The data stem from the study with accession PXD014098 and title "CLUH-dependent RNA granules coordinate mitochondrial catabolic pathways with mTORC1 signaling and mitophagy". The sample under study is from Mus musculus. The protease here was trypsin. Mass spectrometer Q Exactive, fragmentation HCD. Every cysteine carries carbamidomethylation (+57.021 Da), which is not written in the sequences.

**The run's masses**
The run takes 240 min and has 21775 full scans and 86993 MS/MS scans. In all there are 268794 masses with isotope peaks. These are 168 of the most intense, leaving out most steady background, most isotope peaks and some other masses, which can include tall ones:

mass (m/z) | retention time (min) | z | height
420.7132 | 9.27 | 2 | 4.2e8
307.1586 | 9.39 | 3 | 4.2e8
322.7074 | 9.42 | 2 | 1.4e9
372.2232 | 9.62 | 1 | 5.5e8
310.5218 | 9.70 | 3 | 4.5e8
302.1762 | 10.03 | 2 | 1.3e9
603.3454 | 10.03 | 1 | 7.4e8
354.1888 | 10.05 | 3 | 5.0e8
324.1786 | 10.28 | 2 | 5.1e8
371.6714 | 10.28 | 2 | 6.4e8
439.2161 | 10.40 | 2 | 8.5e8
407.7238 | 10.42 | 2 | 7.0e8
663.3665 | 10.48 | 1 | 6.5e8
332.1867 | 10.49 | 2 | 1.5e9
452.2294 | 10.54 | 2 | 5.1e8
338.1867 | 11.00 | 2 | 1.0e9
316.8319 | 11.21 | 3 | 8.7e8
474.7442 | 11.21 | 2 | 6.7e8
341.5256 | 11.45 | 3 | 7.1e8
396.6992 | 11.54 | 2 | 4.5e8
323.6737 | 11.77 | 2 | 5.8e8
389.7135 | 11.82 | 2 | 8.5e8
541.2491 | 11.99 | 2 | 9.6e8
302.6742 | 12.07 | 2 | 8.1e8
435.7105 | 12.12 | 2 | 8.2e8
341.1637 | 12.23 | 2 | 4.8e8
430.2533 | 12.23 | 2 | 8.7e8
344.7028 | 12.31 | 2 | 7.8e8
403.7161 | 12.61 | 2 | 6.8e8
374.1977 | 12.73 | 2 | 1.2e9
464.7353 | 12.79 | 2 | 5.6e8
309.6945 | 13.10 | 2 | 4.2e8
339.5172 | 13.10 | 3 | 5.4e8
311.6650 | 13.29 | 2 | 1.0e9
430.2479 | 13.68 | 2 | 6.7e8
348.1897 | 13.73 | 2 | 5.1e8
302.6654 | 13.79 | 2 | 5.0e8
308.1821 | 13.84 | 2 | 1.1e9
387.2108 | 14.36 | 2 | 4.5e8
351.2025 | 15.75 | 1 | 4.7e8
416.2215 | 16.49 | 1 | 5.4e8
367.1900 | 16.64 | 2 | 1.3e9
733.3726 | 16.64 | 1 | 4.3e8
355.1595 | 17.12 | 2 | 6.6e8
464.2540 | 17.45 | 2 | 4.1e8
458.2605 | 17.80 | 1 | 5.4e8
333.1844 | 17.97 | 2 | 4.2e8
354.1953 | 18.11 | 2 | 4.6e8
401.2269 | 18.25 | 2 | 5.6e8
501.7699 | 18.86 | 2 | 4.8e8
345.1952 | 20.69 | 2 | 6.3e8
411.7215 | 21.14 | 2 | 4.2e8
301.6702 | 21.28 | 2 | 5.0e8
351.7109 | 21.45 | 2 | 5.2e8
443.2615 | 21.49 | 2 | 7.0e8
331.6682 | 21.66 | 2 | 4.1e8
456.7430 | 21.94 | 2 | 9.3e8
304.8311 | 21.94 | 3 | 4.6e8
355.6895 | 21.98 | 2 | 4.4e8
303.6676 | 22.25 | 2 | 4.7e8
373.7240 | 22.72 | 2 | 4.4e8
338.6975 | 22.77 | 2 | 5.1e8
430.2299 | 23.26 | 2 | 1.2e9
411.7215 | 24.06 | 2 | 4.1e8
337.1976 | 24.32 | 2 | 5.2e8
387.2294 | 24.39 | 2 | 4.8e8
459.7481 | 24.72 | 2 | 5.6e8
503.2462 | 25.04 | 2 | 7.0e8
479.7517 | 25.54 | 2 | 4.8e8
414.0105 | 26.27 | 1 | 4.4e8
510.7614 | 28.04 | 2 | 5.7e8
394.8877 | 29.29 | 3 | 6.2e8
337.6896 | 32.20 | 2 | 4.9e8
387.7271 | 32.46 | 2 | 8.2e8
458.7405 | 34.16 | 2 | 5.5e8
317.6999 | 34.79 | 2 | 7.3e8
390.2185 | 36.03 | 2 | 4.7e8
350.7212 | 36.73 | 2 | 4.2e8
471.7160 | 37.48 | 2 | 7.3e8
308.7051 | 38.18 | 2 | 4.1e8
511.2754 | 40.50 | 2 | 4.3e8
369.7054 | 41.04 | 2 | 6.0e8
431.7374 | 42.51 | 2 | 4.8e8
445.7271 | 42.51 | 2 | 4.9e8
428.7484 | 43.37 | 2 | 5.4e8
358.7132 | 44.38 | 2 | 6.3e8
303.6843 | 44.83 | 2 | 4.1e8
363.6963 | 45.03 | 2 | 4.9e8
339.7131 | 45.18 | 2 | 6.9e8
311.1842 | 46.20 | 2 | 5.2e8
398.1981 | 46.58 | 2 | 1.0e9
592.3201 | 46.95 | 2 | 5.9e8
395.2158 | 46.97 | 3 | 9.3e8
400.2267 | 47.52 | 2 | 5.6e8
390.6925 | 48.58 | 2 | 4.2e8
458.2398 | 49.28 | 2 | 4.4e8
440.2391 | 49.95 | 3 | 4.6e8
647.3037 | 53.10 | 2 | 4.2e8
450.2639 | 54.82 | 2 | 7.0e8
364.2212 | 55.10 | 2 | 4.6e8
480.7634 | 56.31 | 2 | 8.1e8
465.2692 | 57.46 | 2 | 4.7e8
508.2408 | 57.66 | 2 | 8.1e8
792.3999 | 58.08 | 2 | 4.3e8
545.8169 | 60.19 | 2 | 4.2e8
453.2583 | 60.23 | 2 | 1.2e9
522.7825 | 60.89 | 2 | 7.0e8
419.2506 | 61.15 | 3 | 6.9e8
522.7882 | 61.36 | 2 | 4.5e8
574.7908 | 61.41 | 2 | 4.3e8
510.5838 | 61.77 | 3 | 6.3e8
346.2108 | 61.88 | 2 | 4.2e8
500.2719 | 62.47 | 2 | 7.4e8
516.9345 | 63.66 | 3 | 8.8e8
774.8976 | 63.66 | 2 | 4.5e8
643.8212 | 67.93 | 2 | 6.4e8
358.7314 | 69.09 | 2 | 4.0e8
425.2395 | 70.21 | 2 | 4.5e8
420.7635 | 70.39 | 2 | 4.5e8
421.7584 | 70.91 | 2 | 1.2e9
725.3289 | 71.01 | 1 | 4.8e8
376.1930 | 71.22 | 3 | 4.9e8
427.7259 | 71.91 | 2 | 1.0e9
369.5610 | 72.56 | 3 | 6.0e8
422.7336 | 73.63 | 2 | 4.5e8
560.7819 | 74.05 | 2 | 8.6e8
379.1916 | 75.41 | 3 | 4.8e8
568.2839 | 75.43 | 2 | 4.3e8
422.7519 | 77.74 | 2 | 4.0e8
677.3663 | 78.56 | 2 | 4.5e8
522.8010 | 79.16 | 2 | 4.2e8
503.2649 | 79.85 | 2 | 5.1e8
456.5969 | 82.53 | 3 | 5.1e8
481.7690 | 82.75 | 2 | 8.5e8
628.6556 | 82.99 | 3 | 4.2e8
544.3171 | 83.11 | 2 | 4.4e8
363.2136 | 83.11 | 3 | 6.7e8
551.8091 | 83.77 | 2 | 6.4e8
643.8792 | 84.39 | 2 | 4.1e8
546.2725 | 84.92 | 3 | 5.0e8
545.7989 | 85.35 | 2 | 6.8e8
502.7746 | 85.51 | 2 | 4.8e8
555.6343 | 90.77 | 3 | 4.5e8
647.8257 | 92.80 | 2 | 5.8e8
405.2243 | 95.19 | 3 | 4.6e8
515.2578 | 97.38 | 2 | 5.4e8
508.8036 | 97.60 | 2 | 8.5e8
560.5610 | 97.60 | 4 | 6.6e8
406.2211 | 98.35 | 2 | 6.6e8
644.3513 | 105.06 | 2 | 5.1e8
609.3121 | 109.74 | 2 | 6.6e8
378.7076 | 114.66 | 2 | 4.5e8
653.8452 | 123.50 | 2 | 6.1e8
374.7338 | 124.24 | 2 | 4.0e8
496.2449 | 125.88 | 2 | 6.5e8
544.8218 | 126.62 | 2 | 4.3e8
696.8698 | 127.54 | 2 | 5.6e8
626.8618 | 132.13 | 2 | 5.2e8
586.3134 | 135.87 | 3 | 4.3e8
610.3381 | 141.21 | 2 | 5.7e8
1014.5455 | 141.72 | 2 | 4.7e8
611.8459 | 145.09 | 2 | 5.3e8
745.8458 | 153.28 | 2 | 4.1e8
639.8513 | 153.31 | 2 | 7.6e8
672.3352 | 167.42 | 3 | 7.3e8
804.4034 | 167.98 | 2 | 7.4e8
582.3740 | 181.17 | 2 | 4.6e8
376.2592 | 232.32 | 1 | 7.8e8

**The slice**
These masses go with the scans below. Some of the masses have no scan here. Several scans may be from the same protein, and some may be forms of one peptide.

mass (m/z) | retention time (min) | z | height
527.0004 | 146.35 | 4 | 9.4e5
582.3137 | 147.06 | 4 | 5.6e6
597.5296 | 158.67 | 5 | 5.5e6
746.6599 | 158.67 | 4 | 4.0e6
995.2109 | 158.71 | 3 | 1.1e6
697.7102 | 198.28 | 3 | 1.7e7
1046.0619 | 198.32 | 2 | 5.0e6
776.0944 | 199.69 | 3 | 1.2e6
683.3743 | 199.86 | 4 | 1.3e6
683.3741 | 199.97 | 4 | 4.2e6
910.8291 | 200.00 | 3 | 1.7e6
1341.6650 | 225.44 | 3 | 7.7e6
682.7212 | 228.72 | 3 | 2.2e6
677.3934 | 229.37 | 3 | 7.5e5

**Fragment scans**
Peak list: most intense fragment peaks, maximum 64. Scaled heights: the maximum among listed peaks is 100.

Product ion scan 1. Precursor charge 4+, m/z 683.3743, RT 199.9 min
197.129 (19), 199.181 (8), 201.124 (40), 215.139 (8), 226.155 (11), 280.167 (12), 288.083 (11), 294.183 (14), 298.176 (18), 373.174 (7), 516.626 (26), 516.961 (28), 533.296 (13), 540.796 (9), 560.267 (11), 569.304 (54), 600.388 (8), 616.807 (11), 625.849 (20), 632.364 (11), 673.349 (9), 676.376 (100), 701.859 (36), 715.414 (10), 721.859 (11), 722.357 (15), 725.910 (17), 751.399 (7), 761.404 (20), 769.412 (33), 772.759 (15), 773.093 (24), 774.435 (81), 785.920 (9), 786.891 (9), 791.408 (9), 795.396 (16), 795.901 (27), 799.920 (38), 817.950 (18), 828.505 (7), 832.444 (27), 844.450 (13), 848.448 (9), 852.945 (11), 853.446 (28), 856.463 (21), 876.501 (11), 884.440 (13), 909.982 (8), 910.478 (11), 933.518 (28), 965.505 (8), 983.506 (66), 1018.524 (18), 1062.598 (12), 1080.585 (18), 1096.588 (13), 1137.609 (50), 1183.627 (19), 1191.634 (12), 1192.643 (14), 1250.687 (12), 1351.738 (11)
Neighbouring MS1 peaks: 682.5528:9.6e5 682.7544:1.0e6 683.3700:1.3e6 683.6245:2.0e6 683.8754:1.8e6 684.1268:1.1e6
Matched peaks: [(676.38, "y5"), (774.44, "y14^2+"), (983.51, "b9"), (569.30, "y10^2+"), (1137.61, "y10"), (201.12, "b2"), (933.52, "y8"), (516.96, "y14^3+ M+1"), (516.63, "y14^3+"), (773.09, "y21^3+ M+1"), (625.85, "y11^2+"), (1183.63, "b11"), (197.13, "int PV"), (298.18, "int LSP"), (817.95, "y15^2+"), (1080.59, "y9"), (725.91, "y13^2+"), (772.76, "y21^3+"), (294.18, "y2"), (1096.59, "b10"), (280.17, "int LSP-H2O"), (1250.69, "y11"), (1351.74, "y12"), (876.50, "y7"), (226.16, "int PK"), (540.80, "y9^2+"), (215.14, "int TI")]
Hits: {"SLVDPKDIDLSPVTIGFGSIPREFK": "99%"}

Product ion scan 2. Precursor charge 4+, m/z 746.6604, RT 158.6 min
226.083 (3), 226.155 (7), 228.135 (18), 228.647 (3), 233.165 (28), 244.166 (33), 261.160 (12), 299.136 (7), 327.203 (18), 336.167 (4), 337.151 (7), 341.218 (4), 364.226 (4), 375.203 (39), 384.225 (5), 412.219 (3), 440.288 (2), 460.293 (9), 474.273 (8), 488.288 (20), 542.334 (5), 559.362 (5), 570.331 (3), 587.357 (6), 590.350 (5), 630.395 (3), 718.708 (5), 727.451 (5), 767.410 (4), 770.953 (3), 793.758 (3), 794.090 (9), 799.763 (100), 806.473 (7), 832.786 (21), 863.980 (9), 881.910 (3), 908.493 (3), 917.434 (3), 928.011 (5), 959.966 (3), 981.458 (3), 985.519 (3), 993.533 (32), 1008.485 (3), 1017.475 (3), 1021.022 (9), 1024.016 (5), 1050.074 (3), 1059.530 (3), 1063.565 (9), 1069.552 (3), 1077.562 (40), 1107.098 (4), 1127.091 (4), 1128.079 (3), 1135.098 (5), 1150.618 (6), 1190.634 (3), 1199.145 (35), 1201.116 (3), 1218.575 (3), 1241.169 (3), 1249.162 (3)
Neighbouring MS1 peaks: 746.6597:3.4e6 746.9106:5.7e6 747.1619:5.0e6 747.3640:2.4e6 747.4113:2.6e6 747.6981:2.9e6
Matched peaks: [(799.76, "y21^3+"), (375.20, "b3"), (1199.15, "y21^2+"), (244.17, "y2"), (993.53, "y17^2+"), (233.17, "a2"), (832.79, "y22^3+"), (488.29, "b4"), (228.14, "int IN"), (327.20, "int NLV"), (261.16, "b2"), (460.29, "a4"), (299.14, "int PSN"), (226.16, "y2-H2O"), (587.36, "b5"), (1150.62, "y20^2+"), (590.35, "y10^2+"), (559.36, "a5"), (1107.10, "y19^2+"), (341.22, "int INL"), (767.41, "b14^2+"), (1050.07, "y18^2+"), (570.33, "b5-NH3"), (412.22, "int PSNL"), (1190.63, "y21-NH3^2+"), (908.49, "y24^3+"), (440.29, "int INLV")]
Hits: {"FINLVPSNLPHEATRDTVFRGYVIPK": "90%"}

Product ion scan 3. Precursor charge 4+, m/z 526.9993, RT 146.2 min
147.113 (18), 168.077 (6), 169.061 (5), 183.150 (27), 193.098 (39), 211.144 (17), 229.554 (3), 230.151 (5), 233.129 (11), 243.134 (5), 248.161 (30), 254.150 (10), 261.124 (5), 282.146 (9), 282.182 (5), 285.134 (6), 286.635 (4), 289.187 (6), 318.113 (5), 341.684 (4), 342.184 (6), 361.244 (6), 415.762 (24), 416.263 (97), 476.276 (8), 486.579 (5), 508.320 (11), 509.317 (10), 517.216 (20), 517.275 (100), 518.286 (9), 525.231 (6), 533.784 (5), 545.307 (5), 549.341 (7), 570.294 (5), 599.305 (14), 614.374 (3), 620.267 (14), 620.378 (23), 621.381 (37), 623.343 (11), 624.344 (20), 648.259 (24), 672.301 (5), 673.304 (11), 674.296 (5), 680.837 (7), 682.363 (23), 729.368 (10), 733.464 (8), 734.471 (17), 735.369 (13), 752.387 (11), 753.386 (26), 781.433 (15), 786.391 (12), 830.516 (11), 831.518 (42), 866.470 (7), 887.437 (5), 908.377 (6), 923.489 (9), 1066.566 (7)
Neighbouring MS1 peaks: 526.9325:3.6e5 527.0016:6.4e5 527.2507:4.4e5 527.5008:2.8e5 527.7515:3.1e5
Matched peaks: [(416.26, "y3"), (648.26, "b5"), (682.36, "y5"), (517.22, "b4"), (781.43, "y6"), (599.31, "y10^2+"), (620.27, "a5"), (729.37, "y12^2+"), (476.28, "y8^2+"), (680.84, "y11^2+"), (1066.57, "y9"), (908.38, "b7"), (318.11, "int MDA"), (545.31, "y4"), (486.58, "y12^3+"), (533.78, "y9^2+"), (341.68, "y5^2+")]
Hits: {"DRMNMPYMDAVVHEIQR": "99%"}

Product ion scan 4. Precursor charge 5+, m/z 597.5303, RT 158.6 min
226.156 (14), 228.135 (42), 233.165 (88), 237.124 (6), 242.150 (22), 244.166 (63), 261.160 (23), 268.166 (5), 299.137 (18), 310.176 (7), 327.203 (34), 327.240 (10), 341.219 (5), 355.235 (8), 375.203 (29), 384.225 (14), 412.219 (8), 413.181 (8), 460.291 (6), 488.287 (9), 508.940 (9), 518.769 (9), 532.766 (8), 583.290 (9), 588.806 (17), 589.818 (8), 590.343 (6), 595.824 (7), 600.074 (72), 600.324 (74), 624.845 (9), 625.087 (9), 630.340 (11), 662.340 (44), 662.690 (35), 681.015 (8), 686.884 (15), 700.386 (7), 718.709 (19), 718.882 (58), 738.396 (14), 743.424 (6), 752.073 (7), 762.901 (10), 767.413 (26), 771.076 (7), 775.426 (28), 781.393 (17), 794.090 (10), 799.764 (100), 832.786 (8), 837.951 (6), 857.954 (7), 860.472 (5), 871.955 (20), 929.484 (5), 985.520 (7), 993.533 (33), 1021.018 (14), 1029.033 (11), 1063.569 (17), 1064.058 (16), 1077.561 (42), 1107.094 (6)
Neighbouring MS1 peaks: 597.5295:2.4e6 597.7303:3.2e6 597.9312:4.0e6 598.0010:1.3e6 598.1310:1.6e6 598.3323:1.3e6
Same neutral mass as scan 2, at another charge and at about the same time. The peaks in common include scan 2's b4, b14^2+, y2, y10^2+, y17^2+, y19^2+, y21^3+ and y22^3+.
Matched peaks: [(799.76, "y21^3+"), (233.17, "a2"), (244.17, "y2"), (662.69, "y17^3+"), (327.20, "int NLV"), (993.53, "y17^2+"), (375.20, "b3"), (767.41, "b14^2+"), (261.16, "b2"), (299.14, "int PSN"), (226.16, "y2-H2O"), (738.40, "y19^3+"), (630.34, "y16^3+"), (488.29, "b4"), (412.22, "int PSNL"), (832.79, "y22^3+"), (700.39, "y18^3+"), (460.29, "a4"), (1107.09, "y19^2+"), (590.34, "y10^2+"), (341.22, "int INL")]
Hits: {"FINLVPSNLPHEATRDTVFRGYVIPK": "90%"}

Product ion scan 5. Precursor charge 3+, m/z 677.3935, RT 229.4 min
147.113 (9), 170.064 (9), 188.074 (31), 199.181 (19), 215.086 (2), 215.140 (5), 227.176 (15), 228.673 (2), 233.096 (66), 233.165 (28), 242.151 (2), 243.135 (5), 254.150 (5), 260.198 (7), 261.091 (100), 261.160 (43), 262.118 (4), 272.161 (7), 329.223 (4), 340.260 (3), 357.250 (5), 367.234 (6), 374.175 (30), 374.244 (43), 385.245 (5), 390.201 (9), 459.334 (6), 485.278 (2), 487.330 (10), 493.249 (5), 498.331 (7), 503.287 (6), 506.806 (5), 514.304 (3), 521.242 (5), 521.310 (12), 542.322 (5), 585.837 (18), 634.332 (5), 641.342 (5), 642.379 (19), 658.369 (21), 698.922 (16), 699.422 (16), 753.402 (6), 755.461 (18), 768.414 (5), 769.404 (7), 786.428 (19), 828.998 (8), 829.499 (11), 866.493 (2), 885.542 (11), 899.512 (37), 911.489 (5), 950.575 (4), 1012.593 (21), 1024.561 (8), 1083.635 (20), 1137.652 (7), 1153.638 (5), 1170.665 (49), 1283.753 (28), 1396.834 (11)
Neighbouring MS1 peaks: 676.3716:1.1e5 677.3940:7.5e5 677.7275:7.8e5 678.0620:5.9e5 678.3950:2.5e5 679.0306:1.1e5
Matched peaks: [(261.09, "b2"), (233.10, "a2"), (1170.67, "y10"), (374.24, "y3"), (261.16, "y4^2+"), (899.51, "y7"), (374.18, "b3"), (1283.75, "y11"), (658.37, "y5"), (1012.59, "y8"), (1083.64, "y9"), (786.43, "y6"), (199.18, "int LL-CO"), (642.38, "y11^2+"), (585.84, "y10^2+"), (755.46, "y13^2+"), (699.42, "y12^2+ M+1"), (698.92, "y12^2+"), (227.18, "int LL"), (521.31, "y4"), (885.54, "y15^2+"), (1396.83, "y12"), (829.50, "y14^2+ M+1"), (487.33, "int LFLL"), (390.20, "int ELF"), (147.11, "y1"), (829.00, "y14^2+"), (260.20, "y2"), (272.16, "int LSA"), (769.40, "y6-NH3"), (503.29, "int ELFL"), (385.25, "int LLSA"), (254.15, "int LSA-H2O"), (542.32, "y9^2+"), (521.24, "b4"), (641.34, "y5-NH3"), (243.14, "int EL"), (493.25, "a4"), (215.14, "int EL-CO"), (1153.64, "y10-NH3"), (634.33, "b5"), (506.81, "y8^2+"), (262.12, "int FN"), (340.26, "int LLL"), (242.15, "int LQ")]
Hits: {"MELFLLLSAILQHFNLK": "90%"}

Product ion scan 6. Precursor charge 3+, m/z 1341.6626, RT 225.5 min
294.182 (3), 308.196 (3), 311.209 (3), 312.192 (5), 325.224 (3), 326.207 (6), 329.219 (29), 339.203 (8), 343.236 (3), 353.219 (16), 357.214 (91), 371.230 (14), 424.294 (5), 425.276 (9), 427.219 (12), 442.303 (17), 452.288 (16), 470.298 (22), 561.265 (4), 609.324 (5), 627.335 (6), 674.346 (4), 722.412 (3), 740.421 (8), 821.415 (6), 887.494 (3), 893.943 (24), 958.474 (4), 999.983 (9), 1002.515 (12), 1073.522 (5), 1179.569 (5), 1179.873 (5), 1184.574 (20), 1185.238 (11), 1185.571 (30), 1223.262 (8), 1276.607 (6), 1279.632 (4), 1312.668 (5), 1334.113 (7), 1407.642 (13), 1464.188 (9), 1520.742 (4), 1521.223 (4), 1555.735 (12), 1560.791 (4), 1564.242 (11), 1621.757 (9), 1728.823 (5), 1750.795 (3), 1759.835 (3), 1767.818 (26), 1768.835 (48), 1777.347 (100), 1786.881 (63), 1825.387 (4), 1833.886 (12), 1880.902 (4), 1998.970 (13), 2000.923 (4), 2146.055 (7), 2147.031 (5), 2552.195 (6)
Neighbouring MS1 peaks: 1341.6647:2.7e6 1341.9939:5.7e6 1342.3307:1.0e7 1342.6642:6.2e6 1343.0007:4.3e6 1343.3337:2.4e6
Matched peaks: [(1777.35, "y30^2+"), (357.21, "b4"), (1786.88, "y15"), (1185.57, "y10 M+1"), (329.22, "a4"), (893.94, "y15^2+"), (470.30, "b5"), (1184.57, "y10"), (442.30, "a5"), (452.29, "b5-H2O"), (1998.97, "y17"), (1407.64, "y23^2+"), (1555.74, "y26-NH3^2+"), (427.22, "int PTLD"), (1833.89, "y31^2+"), (1564.24, "y26^2+"), (1621.76, "y27^2+"), (999.98, "y17^2+"), (1464.19, "y24^2+"), (425.28, "int IPTL"), (339.20, "b4-H2O"), (1334.11, "y22^2+"), (2146.06, "y18"), (2552.20, "y21"), (627.34, "int PTLDSL"), (1276.61, "y21^2+"), (821.42, "y7"), (1073.52, "y18^2+"), (312.19, "int IPT"), (1728.82, "y29^2+"), (1312.67, "y11"), (958.47, "y8"), (674.35, "y6"), (561.27, "y5"), (1825.39, "y31-NH3^2+"), (1520.74, "y25^2+"), (1560.79, "y13"), (294.18, "int IPT-H2O")]
Hits: {"GTVVIPTLDSLLFDNYEFPDPETFKPEHFLNENGK": "99%"}

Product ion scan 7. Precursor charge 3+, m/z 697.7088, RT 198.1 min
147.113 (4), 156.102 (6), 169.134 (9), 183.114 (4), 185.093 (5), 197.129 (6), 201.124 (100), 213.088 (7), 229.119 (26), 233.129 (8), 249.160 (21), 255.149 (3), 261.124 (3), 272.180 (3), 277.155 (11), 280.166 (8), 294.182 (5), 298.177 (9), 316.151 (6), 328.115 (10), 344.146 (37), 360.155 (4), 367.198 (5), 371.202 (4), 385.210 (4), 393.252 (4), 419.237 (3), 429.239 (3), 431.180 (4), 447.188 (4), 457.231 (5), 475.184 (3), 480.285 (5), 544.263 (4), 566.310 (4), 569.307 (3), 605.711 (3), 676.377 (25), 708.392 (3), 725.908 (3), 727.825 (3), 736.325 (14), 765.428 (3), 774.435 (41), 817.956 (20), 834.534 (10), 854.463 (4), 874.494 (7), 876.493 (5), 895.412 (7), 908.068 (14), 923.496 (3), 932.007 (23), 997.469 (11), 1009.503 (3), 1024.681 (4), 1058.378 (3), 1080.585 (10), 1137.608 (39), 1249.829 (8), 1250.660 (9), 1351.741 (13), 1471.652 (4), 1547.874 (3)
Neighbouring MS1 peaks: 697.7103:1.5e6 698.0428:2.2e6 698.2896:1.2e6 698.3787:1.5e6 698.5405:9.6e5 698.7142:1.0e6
Compared with scan 1, this peptide measures about 639.36 Da lighter. Shared peaks include scan 1's y7, y9, y10, y10^2+, y12, y13^2+, y14^2+ and y15^2+. Shifted by that mass: scan 1's b9 to 344.15 (b3 here), b10 to 457.23 (b4 here), b11 to 544.26 (b5 here).
Matched peaks: [(201.12, "a2"), (774.44, "y14^2+"), (1137.61, "y10"), (344.15, "b3"), (229.12, "b2"), (676.38, "y5"), (932.01, "y17^2+"), (817.96, "y15^2+"), (1351.74, "y12"), (277.16, "y2-NH3"), (1080.59, "y9"), (298.18, "int LSP"), (169.13, "int PV-CO"), (280.17, "int LSP-H2O"), (874.49, "y16^2+"), (197.13, "int PV"), (316.15, "a3"), (457.23, "b4"), (185.09, "int SP"), (876.49, "y7"), (294.18, "y2"), (544.26, "b5"), (385.21, "int SPVT"), (147.11, "y1"), (725.91, "y13^2+"), (429.24, "a4"), (569.31, "y10^2+"), (765.43, "y14-H2O^2+"), (923.50, "y17-NH3^2+"), (1547.87, "y14")]
Hits: {"DIDLSPVTIGFGSIPREFK": "99%"}

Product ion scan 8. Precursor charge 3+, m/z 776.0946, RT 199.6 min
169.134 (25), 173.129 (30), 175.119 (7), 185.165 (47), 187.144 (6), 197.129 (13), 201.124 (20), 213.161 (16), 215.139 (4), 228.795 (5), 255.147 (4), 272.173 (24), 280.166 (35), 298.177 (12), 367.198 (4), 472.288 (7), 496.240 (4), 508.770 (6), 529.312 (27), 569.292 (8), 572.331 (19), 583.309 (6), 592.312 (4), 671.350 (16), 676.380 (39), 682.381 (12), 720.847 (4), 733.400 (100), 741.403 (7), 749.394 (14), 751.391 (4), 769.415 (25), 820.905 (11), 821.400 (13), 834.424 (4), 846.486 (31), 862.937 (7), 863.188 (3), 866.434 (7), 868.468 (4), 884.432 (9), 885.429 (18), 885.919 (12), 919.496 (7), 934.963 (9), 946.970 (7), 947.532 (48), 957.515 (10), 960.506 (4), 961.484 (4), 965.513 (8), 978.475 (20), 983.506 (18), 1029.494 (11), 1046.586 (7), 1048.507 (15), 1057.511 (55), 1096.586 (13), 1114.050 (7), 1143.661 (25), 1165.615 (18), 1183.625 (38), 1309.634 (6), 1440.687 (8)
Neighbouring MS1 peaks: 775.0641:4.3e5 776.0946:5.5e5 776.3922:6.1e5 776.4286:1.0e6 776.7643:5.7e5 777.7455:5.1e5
Relative to scan 1, this peptide measures about 404.21 Da lighter. Shared peaks include scan 1's b2, b9, b10 and b11. Moved by the same mass: that scan's y5 to 272.17 (y2 here), y7 to 472.29 (y4 here), y8 to 529.31 (y5 here), y9 to 676.38 (y6 here), y10 to 733.40 (y7 here).
Matched peaks: [(733.40, "y7"), (947.53, "y9"), (185.17, "int LV-CO"), (676.38, "y6"), (1183.63, "b11"), (280.17, "int LSP-H2O"), (846.49, "y8"), (173.13, "a2"), (529.31, "y5"), (1143.66, "y11"), (169.13, "int PV-CO"), (272.17, "y2"), (201.12, "b2"), (572.33, "y11^2+"), (1165.62, "b11-H2O"), (983.51, "b9"), (213.16, "int LV"), (197.13, "int PV"), (1096.59, "b10"), (682.38, "int PKDIDL"), (298.18, "int LSP"), (569.29, "int PKDID"), (472.29, "y4"), (919.50, "b18-NH3^2+"), (175.12, "y1"), (583.31, "b11-H2O^2+"), (187.14, "int TI-CO"), (215.14, "int TI"), (255.15, "y2-NH3"), (592.31, "b11^2+"), (868.47, "b8")]
Hits: {"SLVDPKDIDLSPVTIGFGSIPR": "99%"}

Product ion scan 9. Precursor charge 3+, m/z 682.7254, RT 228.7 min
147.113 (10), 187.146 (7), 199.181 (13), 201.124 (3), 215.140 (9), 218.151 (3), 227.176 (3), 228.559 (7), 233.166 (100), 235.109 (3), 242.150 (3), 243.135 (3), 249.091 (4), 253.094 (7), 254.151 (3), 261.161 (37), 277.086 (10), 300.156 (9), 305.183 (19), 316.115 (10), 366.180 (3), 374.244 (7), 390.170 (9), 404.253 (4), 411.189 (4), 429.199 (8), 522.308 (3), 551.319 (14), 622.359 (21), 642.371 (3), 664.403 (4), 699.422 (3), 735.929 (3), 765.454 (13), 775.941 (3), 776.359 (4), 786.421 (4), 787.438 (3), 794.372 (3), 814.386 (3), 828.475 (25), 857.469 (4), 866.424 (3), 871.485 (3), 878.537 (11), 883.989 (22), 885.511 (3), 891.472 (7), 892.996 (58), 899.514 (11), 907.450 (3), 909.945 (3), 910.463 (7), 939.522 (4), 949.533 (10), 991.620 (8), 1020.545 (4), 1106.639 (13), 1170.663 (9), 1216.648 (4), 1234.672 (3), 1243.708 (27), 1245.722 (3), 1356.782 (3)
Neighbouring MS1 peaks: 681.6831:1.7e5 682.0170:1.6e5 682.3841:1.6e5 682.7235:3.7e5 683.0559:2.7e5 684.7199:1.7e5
Against scan 5, the neutral mass is about 16.00 Da heavier. Shared peaks include that scan's y1, y3, y4^2+, y6, y7, y10 and y11^2+. Moved by the same mass: scan 5's b2 to 277.09, b3 to 390.17.
Matched peaks: [(261.16, "y4^2+"), (899.51, "y7"), (277.09, "b2"), (147.11, "y1"), (390.17, "b3"), (1170.66, "y10"), (374.24, "y3"), (249.09, "a2"), (786.42, "y6"), (642.37, "y11^2+")]
Hits: {"M[+15.9949]ELFLLLSAILQHFNLK": "90%"}

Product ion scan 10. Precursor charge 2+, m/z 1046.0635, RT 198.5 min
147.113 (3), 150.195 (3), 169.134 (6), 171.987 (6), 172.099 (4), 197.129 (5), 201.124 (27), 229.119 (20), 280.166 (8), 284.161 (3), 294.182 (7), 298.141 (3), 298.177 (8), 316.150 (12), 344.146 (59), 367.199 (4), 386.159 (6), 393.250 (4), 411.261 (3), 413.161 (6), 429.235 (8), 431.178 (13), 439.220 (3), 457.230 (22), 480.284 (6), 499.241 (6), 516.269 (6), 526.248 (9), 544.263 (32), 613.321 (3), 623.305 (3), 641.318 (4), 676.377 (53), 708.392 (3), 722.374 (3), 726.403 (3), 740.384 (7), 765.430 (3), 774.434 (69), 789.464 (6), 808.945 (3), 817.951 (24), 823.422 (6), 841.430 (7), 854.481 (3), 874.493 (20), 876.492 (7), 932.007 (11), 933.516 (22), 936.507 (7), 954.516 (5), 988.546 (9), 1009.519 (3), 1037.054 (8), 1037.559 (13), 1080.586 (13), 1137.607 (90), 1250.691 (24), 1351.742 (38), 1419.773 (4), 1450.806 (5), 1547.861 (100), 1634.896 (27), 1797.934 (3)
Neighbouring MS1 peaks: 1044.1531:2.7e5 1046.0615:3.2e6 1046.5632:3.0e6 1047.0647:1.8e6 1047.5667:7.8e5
The same neutral mass as scan 7, at another charge and at about the same time. Shared peaks include that scan's y9, y10, y12, y14, y14^2+, y15^2+, y16^2+ and y17^2+.
Matched peaks: [(1547.86, "y14"), (1137.61, "y10"), (774.43, "y14^2+"), (344.15, "b3"), (676.38, "y5"), (1351.74, "y12"), (544.26, "b5"), (201.12, "a2"), (1634.90, "y15"), (817.95, "y15^2+"), (1250.69, "y11"), (933.52, "y8"), (457.23, "b4"), (874.49, "y16^2+"), (229.12, "b2"), (1080.59, "y9"), (1037.56, "parent-H2O^2+ M+1"), (316.15, "a3"), (932.01, "y17^2+"), (526.25, "b5-H2O"), (988.55, "y18^2+"), (298.18, "int LSP"), (429.24, "a4"), (1037.05, "parent-H2O^2+"), (280.17, "int LSP-H2O"), (936.51, "b9-H2O"), (294.18, "y2"), (876.49, "y7"), (841.43, "b8"), (740.38, "b7"), (169.13, "int PV-CO"), (516.27, "a5"), (823.42, "b8-H2O"), (789.46, "y6"), (1450.81, "y13"), (954.52, "b9"), (197.13, "int PV"), (641.32, "b6"), (765.43, "y14-H2O^2+"), (623.31, "b6-H2O"), (1797.93, "b17"), (284.16, "int SPV"), (722.37, "b7-H2O"), (808.95, "y15-H2O^2+"), (147.11, "y1"), (411.26, "int PVTI"), (439.22, "b4-H2O"), (613.32, "a6")]
Hits: {"DIDLSPVTIGFGSIPREFK": "99%"}

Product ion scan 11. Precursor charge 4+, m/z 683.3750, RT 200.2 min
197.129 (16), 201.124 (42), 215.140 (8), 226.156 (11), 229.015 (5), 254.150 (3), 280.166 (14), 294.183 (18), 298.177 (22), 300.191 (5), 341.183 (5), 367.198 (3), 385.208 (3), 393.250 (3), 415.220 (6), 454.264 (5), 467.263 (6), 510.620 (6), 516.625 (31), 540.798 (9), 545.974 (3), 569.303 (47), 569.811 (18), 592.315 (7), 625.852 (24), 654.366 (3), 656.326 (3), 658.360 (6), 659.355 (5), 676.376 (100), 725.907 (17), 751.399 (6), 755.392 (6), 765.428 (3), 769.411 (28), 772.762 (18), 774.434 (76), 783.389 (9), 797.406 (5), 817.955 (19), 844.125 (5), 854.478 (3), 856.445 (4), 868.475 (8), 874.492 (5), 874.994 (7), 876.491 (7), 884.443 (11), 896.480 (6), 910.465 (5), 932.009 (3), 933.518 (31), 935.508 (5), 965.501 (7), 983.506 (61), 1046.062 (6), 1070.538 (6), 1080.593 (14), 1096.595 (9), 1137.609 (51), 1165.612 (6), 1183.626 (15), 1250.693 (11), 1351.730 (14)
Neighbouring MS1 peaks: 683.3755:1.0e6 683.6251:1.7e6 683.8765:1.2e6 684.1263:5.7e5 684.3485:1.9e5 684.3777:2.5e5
Same precursor as scan 1 and at about the same time. Shared peaks include that scan's y11, y11^2+, y12, y13^2+, y14^2+, y14^3+, y15^2+ and y21^3+.
Matched peaks: [(676.38, "y5"), (774.43, "y14^2+"), (983.51, "b9"), (1137.61, "y10"), (569.30, "y10^2+"), (201.12, "b2"), (516.63, "y14^3+"), (933.52, "y8"), (625.85, "y11^2+"), (298.18, "int LSP"), (817.96, "y15^2+"), (772.76, "y21^3+"), (294.18, "y2"), (725.91, "y13^2+"), (197.13, "int PV"), (1183.63, "b11"), (1080.59, "y9"), (280.17, "int LSP-H2O"), (1351.73, "y12"), (226.16, "int PK"), (1250.69, "y11"), (1096.60, "b10"), (540.80, "y9^2+"), (215.14, "int TI"), (868.48, "b8"), (876.49, "y7"), (965.50, "b9-H2O"), (592.32, "b11^2+"), (874.99, "y16^2+ M+1"), (658.36, "y5-H2O"), (467.26, "y8^2+"), (1165.61, "b11-H2O"), (755.39, "b7"), (1046.06, "y19^2+"), (415.22, "b4"), (300.19, "b3"), (341.18, "int DPK"), (844.13, "y23^3+"), (454.26, "int PKDI"), (874.49, "y16^2+"), (385.21, "int SPVT"), (765.43, "y14-H2O^2+"), (932.01, "y17^2+")]
Hits: {"SLVDPKDIDLSPVTIGFGSIPREFK": "99%"}

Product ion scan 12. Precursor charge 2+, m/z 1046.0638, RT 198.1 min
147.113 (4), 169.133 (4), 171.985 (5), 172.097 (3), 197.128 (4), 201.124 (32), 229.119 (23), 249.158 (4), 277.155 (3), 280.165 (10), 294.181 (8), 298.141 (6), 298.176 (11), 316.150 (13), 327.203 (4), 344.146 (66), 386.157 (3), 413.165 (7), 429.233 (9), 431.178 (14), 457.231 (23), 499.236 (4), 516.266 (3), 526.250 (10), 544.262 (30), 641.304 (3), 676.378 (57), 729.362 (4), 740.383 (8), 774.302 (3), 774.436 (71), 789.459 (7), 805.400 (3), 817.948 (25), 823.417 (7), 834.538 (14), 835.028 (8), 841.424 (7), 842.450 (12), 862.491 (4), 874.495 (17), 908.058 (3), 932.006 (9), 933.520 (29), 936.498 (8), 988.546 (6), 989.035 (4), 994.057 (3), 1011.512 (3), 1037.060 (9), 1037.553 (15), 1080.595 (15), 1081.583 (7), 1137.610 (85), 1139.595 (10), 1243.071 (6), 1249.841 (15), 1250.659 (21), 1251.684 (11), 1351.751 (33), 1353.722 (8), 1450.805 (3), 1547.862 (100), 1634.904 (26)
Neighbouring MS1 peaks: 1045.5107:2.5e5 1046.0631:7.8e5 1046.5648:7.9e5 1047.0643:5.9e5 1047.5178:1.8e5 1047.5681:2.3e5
The same precursor as scan 10 and at about the same time. The peaks in common include scan 10's y13, y14, y14^2+, y15, y15^2+, y16^2+, y17^2+ and y18^2+.
Matched peaks: [(1547.86, "y14"), (1137.61, "y10"), (774.44, "y14^2+"), (344.15, "b3"), (676.38, "y5"), (1351.75, "y12"), (201.12, "a2"), (544.26, "b5"), (933.52, "y8"), (1634.90, "y15"), (817.95, "y15^2+"), (457.23, "b4"), (229.12, "b2"), (874.50, "y16^2+"), (1080.60, "y9"), (1037.55, "parent-NH3^2+"), (316.15, "a3"), (298.18, "int LSP"), (526.25, "b5-H2O"), (280.17, "int LSP-H2O"), (932.01, "y17^2+"), (429.23, "a4"), (1037.06, "parent-H2O^2+"), (294.18, "y2"), (936.50, "b9-H2O"), (740.38, "b7"), (823.42, "b8-H2O"), (789.46, "y6"), (841.42, "b8"), (988.55, "y18^2+"), (197.13, "int PV"), (147.11, "y1"), (169.13, "int PV-CO"), (1450.81, "y13"), (516.27, "a5"), (277.16, "y2-NH3")]
Hits: {"DIDLSPVTIGFGSIPREFK": "99%"}

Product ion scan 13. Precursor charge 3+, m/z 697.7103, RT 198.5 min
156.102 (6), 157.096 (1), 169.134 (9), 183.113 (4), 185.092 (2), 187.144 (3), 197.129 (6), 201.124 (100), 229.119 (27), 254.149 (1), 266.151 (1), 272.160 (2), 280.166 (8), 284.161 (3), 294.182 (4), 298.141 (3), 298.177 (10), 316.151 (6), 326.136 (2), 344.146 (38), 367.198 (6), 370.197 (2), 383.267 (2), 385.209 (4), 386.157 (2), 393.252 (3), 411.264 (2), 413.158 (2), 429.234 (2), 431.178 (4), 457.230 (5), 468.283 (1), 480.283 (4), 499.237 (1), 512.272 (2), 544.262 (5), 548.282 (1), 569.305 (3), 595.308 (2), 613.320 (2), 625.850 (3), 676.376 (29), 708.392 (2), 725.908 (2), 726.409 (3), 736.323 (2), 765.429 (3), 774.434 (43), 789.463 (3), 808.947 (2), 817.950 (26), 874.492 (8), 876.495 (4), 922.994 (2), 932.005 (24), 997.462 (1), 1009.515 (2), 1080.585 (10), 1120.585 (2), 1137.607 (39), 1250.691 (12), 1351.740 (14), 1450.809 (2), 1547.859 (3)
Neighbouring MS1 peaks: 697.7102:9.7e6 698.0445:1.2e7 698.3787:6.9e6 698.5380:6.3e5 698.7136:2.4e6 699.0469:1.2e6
Same neutral mass as scan 10, at another charge and at about the same time. Recurring here: that scan's y11, y12, y13, y14, y14^2+, y15^2+, y16^2+ and y17^2+.
Matched peaks: [(201.12, "a2"), (774.43, "y14^2+"), (1137.61, "y10"), (344.15, "b3"), (676.38, "y5"), (229.12, "b2"), (817.95, "y15^2+"), (932.01, "y17^2+"), (1351.74, "y12"), (1250.69, "y11"), (298.18, "int LSP"), (1080.59, "y9"), (169.13, "int PV-CO"), (280.17, "int LSP-H2O"), (874.49, "y16^2+"), (197.13, "int PV"), (316.15, "a3"), (457.23, "b4"), (544.26, "b5"), (294.18, "y2"), (876.50, "y7"), (385.21, "int SPVT"), (789.46, "y6"), (1547.86, "y14"), (569.31, "y10^2+"), (765.43, "y14-H2O^2+"), (284.16, "int SPV"), (625.85, "y11^2+"), (726.41, "y13^2+ M+1"), (185.09, "int SP"), (725.91, "y13^2+"), (1450.81, "y13"), (429.23, "a4"), (326.14, "b3-H2O"), (922.99, "y17-H2O^2+"), (272.16, "int TIG"), (808.95, "y15-H2O^2+"), (1120.59, "y10-NH3"), (468.28, "int PVTIG"), (254.15, "int TIG-H2O"), (266.15, "int SPV-H2O"), (157.10, "int SP-CO")]
Hits: {"DIDLSPVTIGFGSIPREFK": "99%"}

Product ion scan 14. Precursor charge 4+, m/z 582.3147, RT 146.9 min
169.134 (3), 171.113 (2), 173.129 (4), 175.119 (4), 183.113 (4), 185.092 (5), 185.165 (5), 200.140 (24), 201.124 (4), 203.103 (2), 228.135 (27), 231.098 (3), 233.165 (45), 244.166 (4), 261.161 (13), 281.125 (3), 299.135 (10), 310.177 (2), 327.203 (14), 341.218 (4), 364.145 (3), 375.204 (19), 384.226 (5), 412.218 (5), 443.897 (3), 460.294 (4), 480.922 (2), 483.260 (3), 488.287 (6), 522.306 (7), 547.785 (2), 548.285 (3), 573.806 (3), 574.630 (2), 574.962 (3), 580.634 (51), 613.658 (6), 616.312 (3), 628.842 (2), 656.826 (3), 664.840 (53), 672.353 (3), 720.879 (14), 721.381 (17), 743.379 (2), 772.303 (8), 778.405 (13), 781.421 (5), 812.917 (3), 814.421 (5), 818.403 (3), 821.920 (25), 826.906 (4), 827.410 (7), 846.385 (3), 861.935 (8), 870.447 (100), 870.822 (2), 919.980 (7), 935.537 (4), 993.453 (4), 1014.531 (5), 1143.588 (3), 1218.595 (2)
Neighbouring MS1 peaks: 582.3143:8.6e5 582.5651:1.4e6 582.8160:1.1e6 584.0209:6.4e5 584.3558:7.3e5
Against scan 2, the neutral mass is about 657.38 Da lighter. The peaks in common include scan 2's b2, b3 and b4. Moved by the same mass, divided by the ion's charge: scan 2's y17^2+ to 664.84 (y11^2+ here), y18^2+ to 721.38 (y12^2+ here), y19^2+ to 778.41 (y13^2+ here), y20^2+ to 821.92 (y14^2+ here), y21^2+ to 870.45 (y15^2+ here).
Matched peaks: [(870.45, "y15^2+"), (664.84, "y11^2+"), (580.63, "y15^3+"), (233.17, "a2"), (228.14, "int IN"), (821.92, "y14^2+"), (200.14, "int IN-CO"), (375.20, "b3"), (721.38, "y12^2+"), (327.20, "int NLV"), (261.16, "b2"), (778.41, "y13^2+"), (299.14, "int PSN"), (861.94, "y15-NH3^2+"), (919.98, "y16^2+"), (522.31, "y4"), (488.29, "b4"), (613.66, "y16^3+"), (412.22, "int PSNL"), (185.09, "int PS"), (175.12, "y1"), (460.29, "a4"), (183.11, "int TV-H2O"), (341.22, "int INL"), (173.13, "int TV-CO"), (201.12, "int TV"), (616.31, "y10^2+"), (812.92, "y14-H2O^2+"), (281.13, "int PSN-H2O"), (548.29, "y14^3+"), (483.26, "y8^2+"), (547.79, "y9^2+")]
Hits: {"FINLVPSNLPHEATRDTVFR": "99%"}

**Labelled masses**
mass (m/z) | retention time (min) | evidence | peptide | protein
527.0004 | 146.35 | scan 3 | DRMNMPYMDAVVHEIQR | Cyp2e1
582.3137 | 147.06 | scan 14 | FINLVPSNLPHEATRDTVFR | Cyp2e1
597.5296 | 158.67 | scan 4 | FINLVPSNLPHEATRDTVFRGYVIPK | Cyp2e1
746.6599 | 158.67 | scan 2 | FINLVPSNLPHEATRDTVFRGYVIPK | Cyp2e1
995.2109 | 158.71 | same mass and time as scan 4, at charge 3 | FINLVPSNLPHEATRDTVFRGYVIPK | Cyp2e1
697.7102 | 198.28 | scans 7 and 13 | DIDLSPVTIGFGSIPREFK | Cyp2e1
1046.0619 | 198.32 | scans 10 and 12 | DIDLSPVTIGFGSIPREFK | Cyp2e1
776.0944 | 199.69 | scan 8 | SLVDPKDIDLSPVTIGFGSIPR | Cyp2e1
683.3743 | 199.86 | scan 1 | SLVDPKDIDLSPVTIGFGSIPREFK | Cyp2e1
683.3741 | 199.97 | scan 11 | SLVDPKDIDLSPVTIGFGSIPREFK | Cyp2e1
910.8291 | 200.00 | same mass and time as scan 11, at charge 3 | SLVDPKDIDLSPVTIGFGSIPREFK | Cyp2e1
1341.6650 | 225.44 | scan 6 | GTVVIPTLDSLLFDNYEFPDPETFKPEHFLNENGK | Cyp2e1
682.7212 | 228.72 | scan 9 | M[+15.9949]ELFLLLSAILQHFNLK | Cyp2e1
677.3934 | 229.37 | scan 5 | MELFLLLSAILQHFNLK | Cyp2e1

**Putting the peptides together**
- Scans 1, 2, 3, 4, 5, 6, 7, 8, 9, 10, 11, 12, 13 and 14: 8 peptides of Cytochrome P450 2E1 (Cyp2e1, Q05421). These scans cover residues 343-420 and 445-486 of its 493 residues.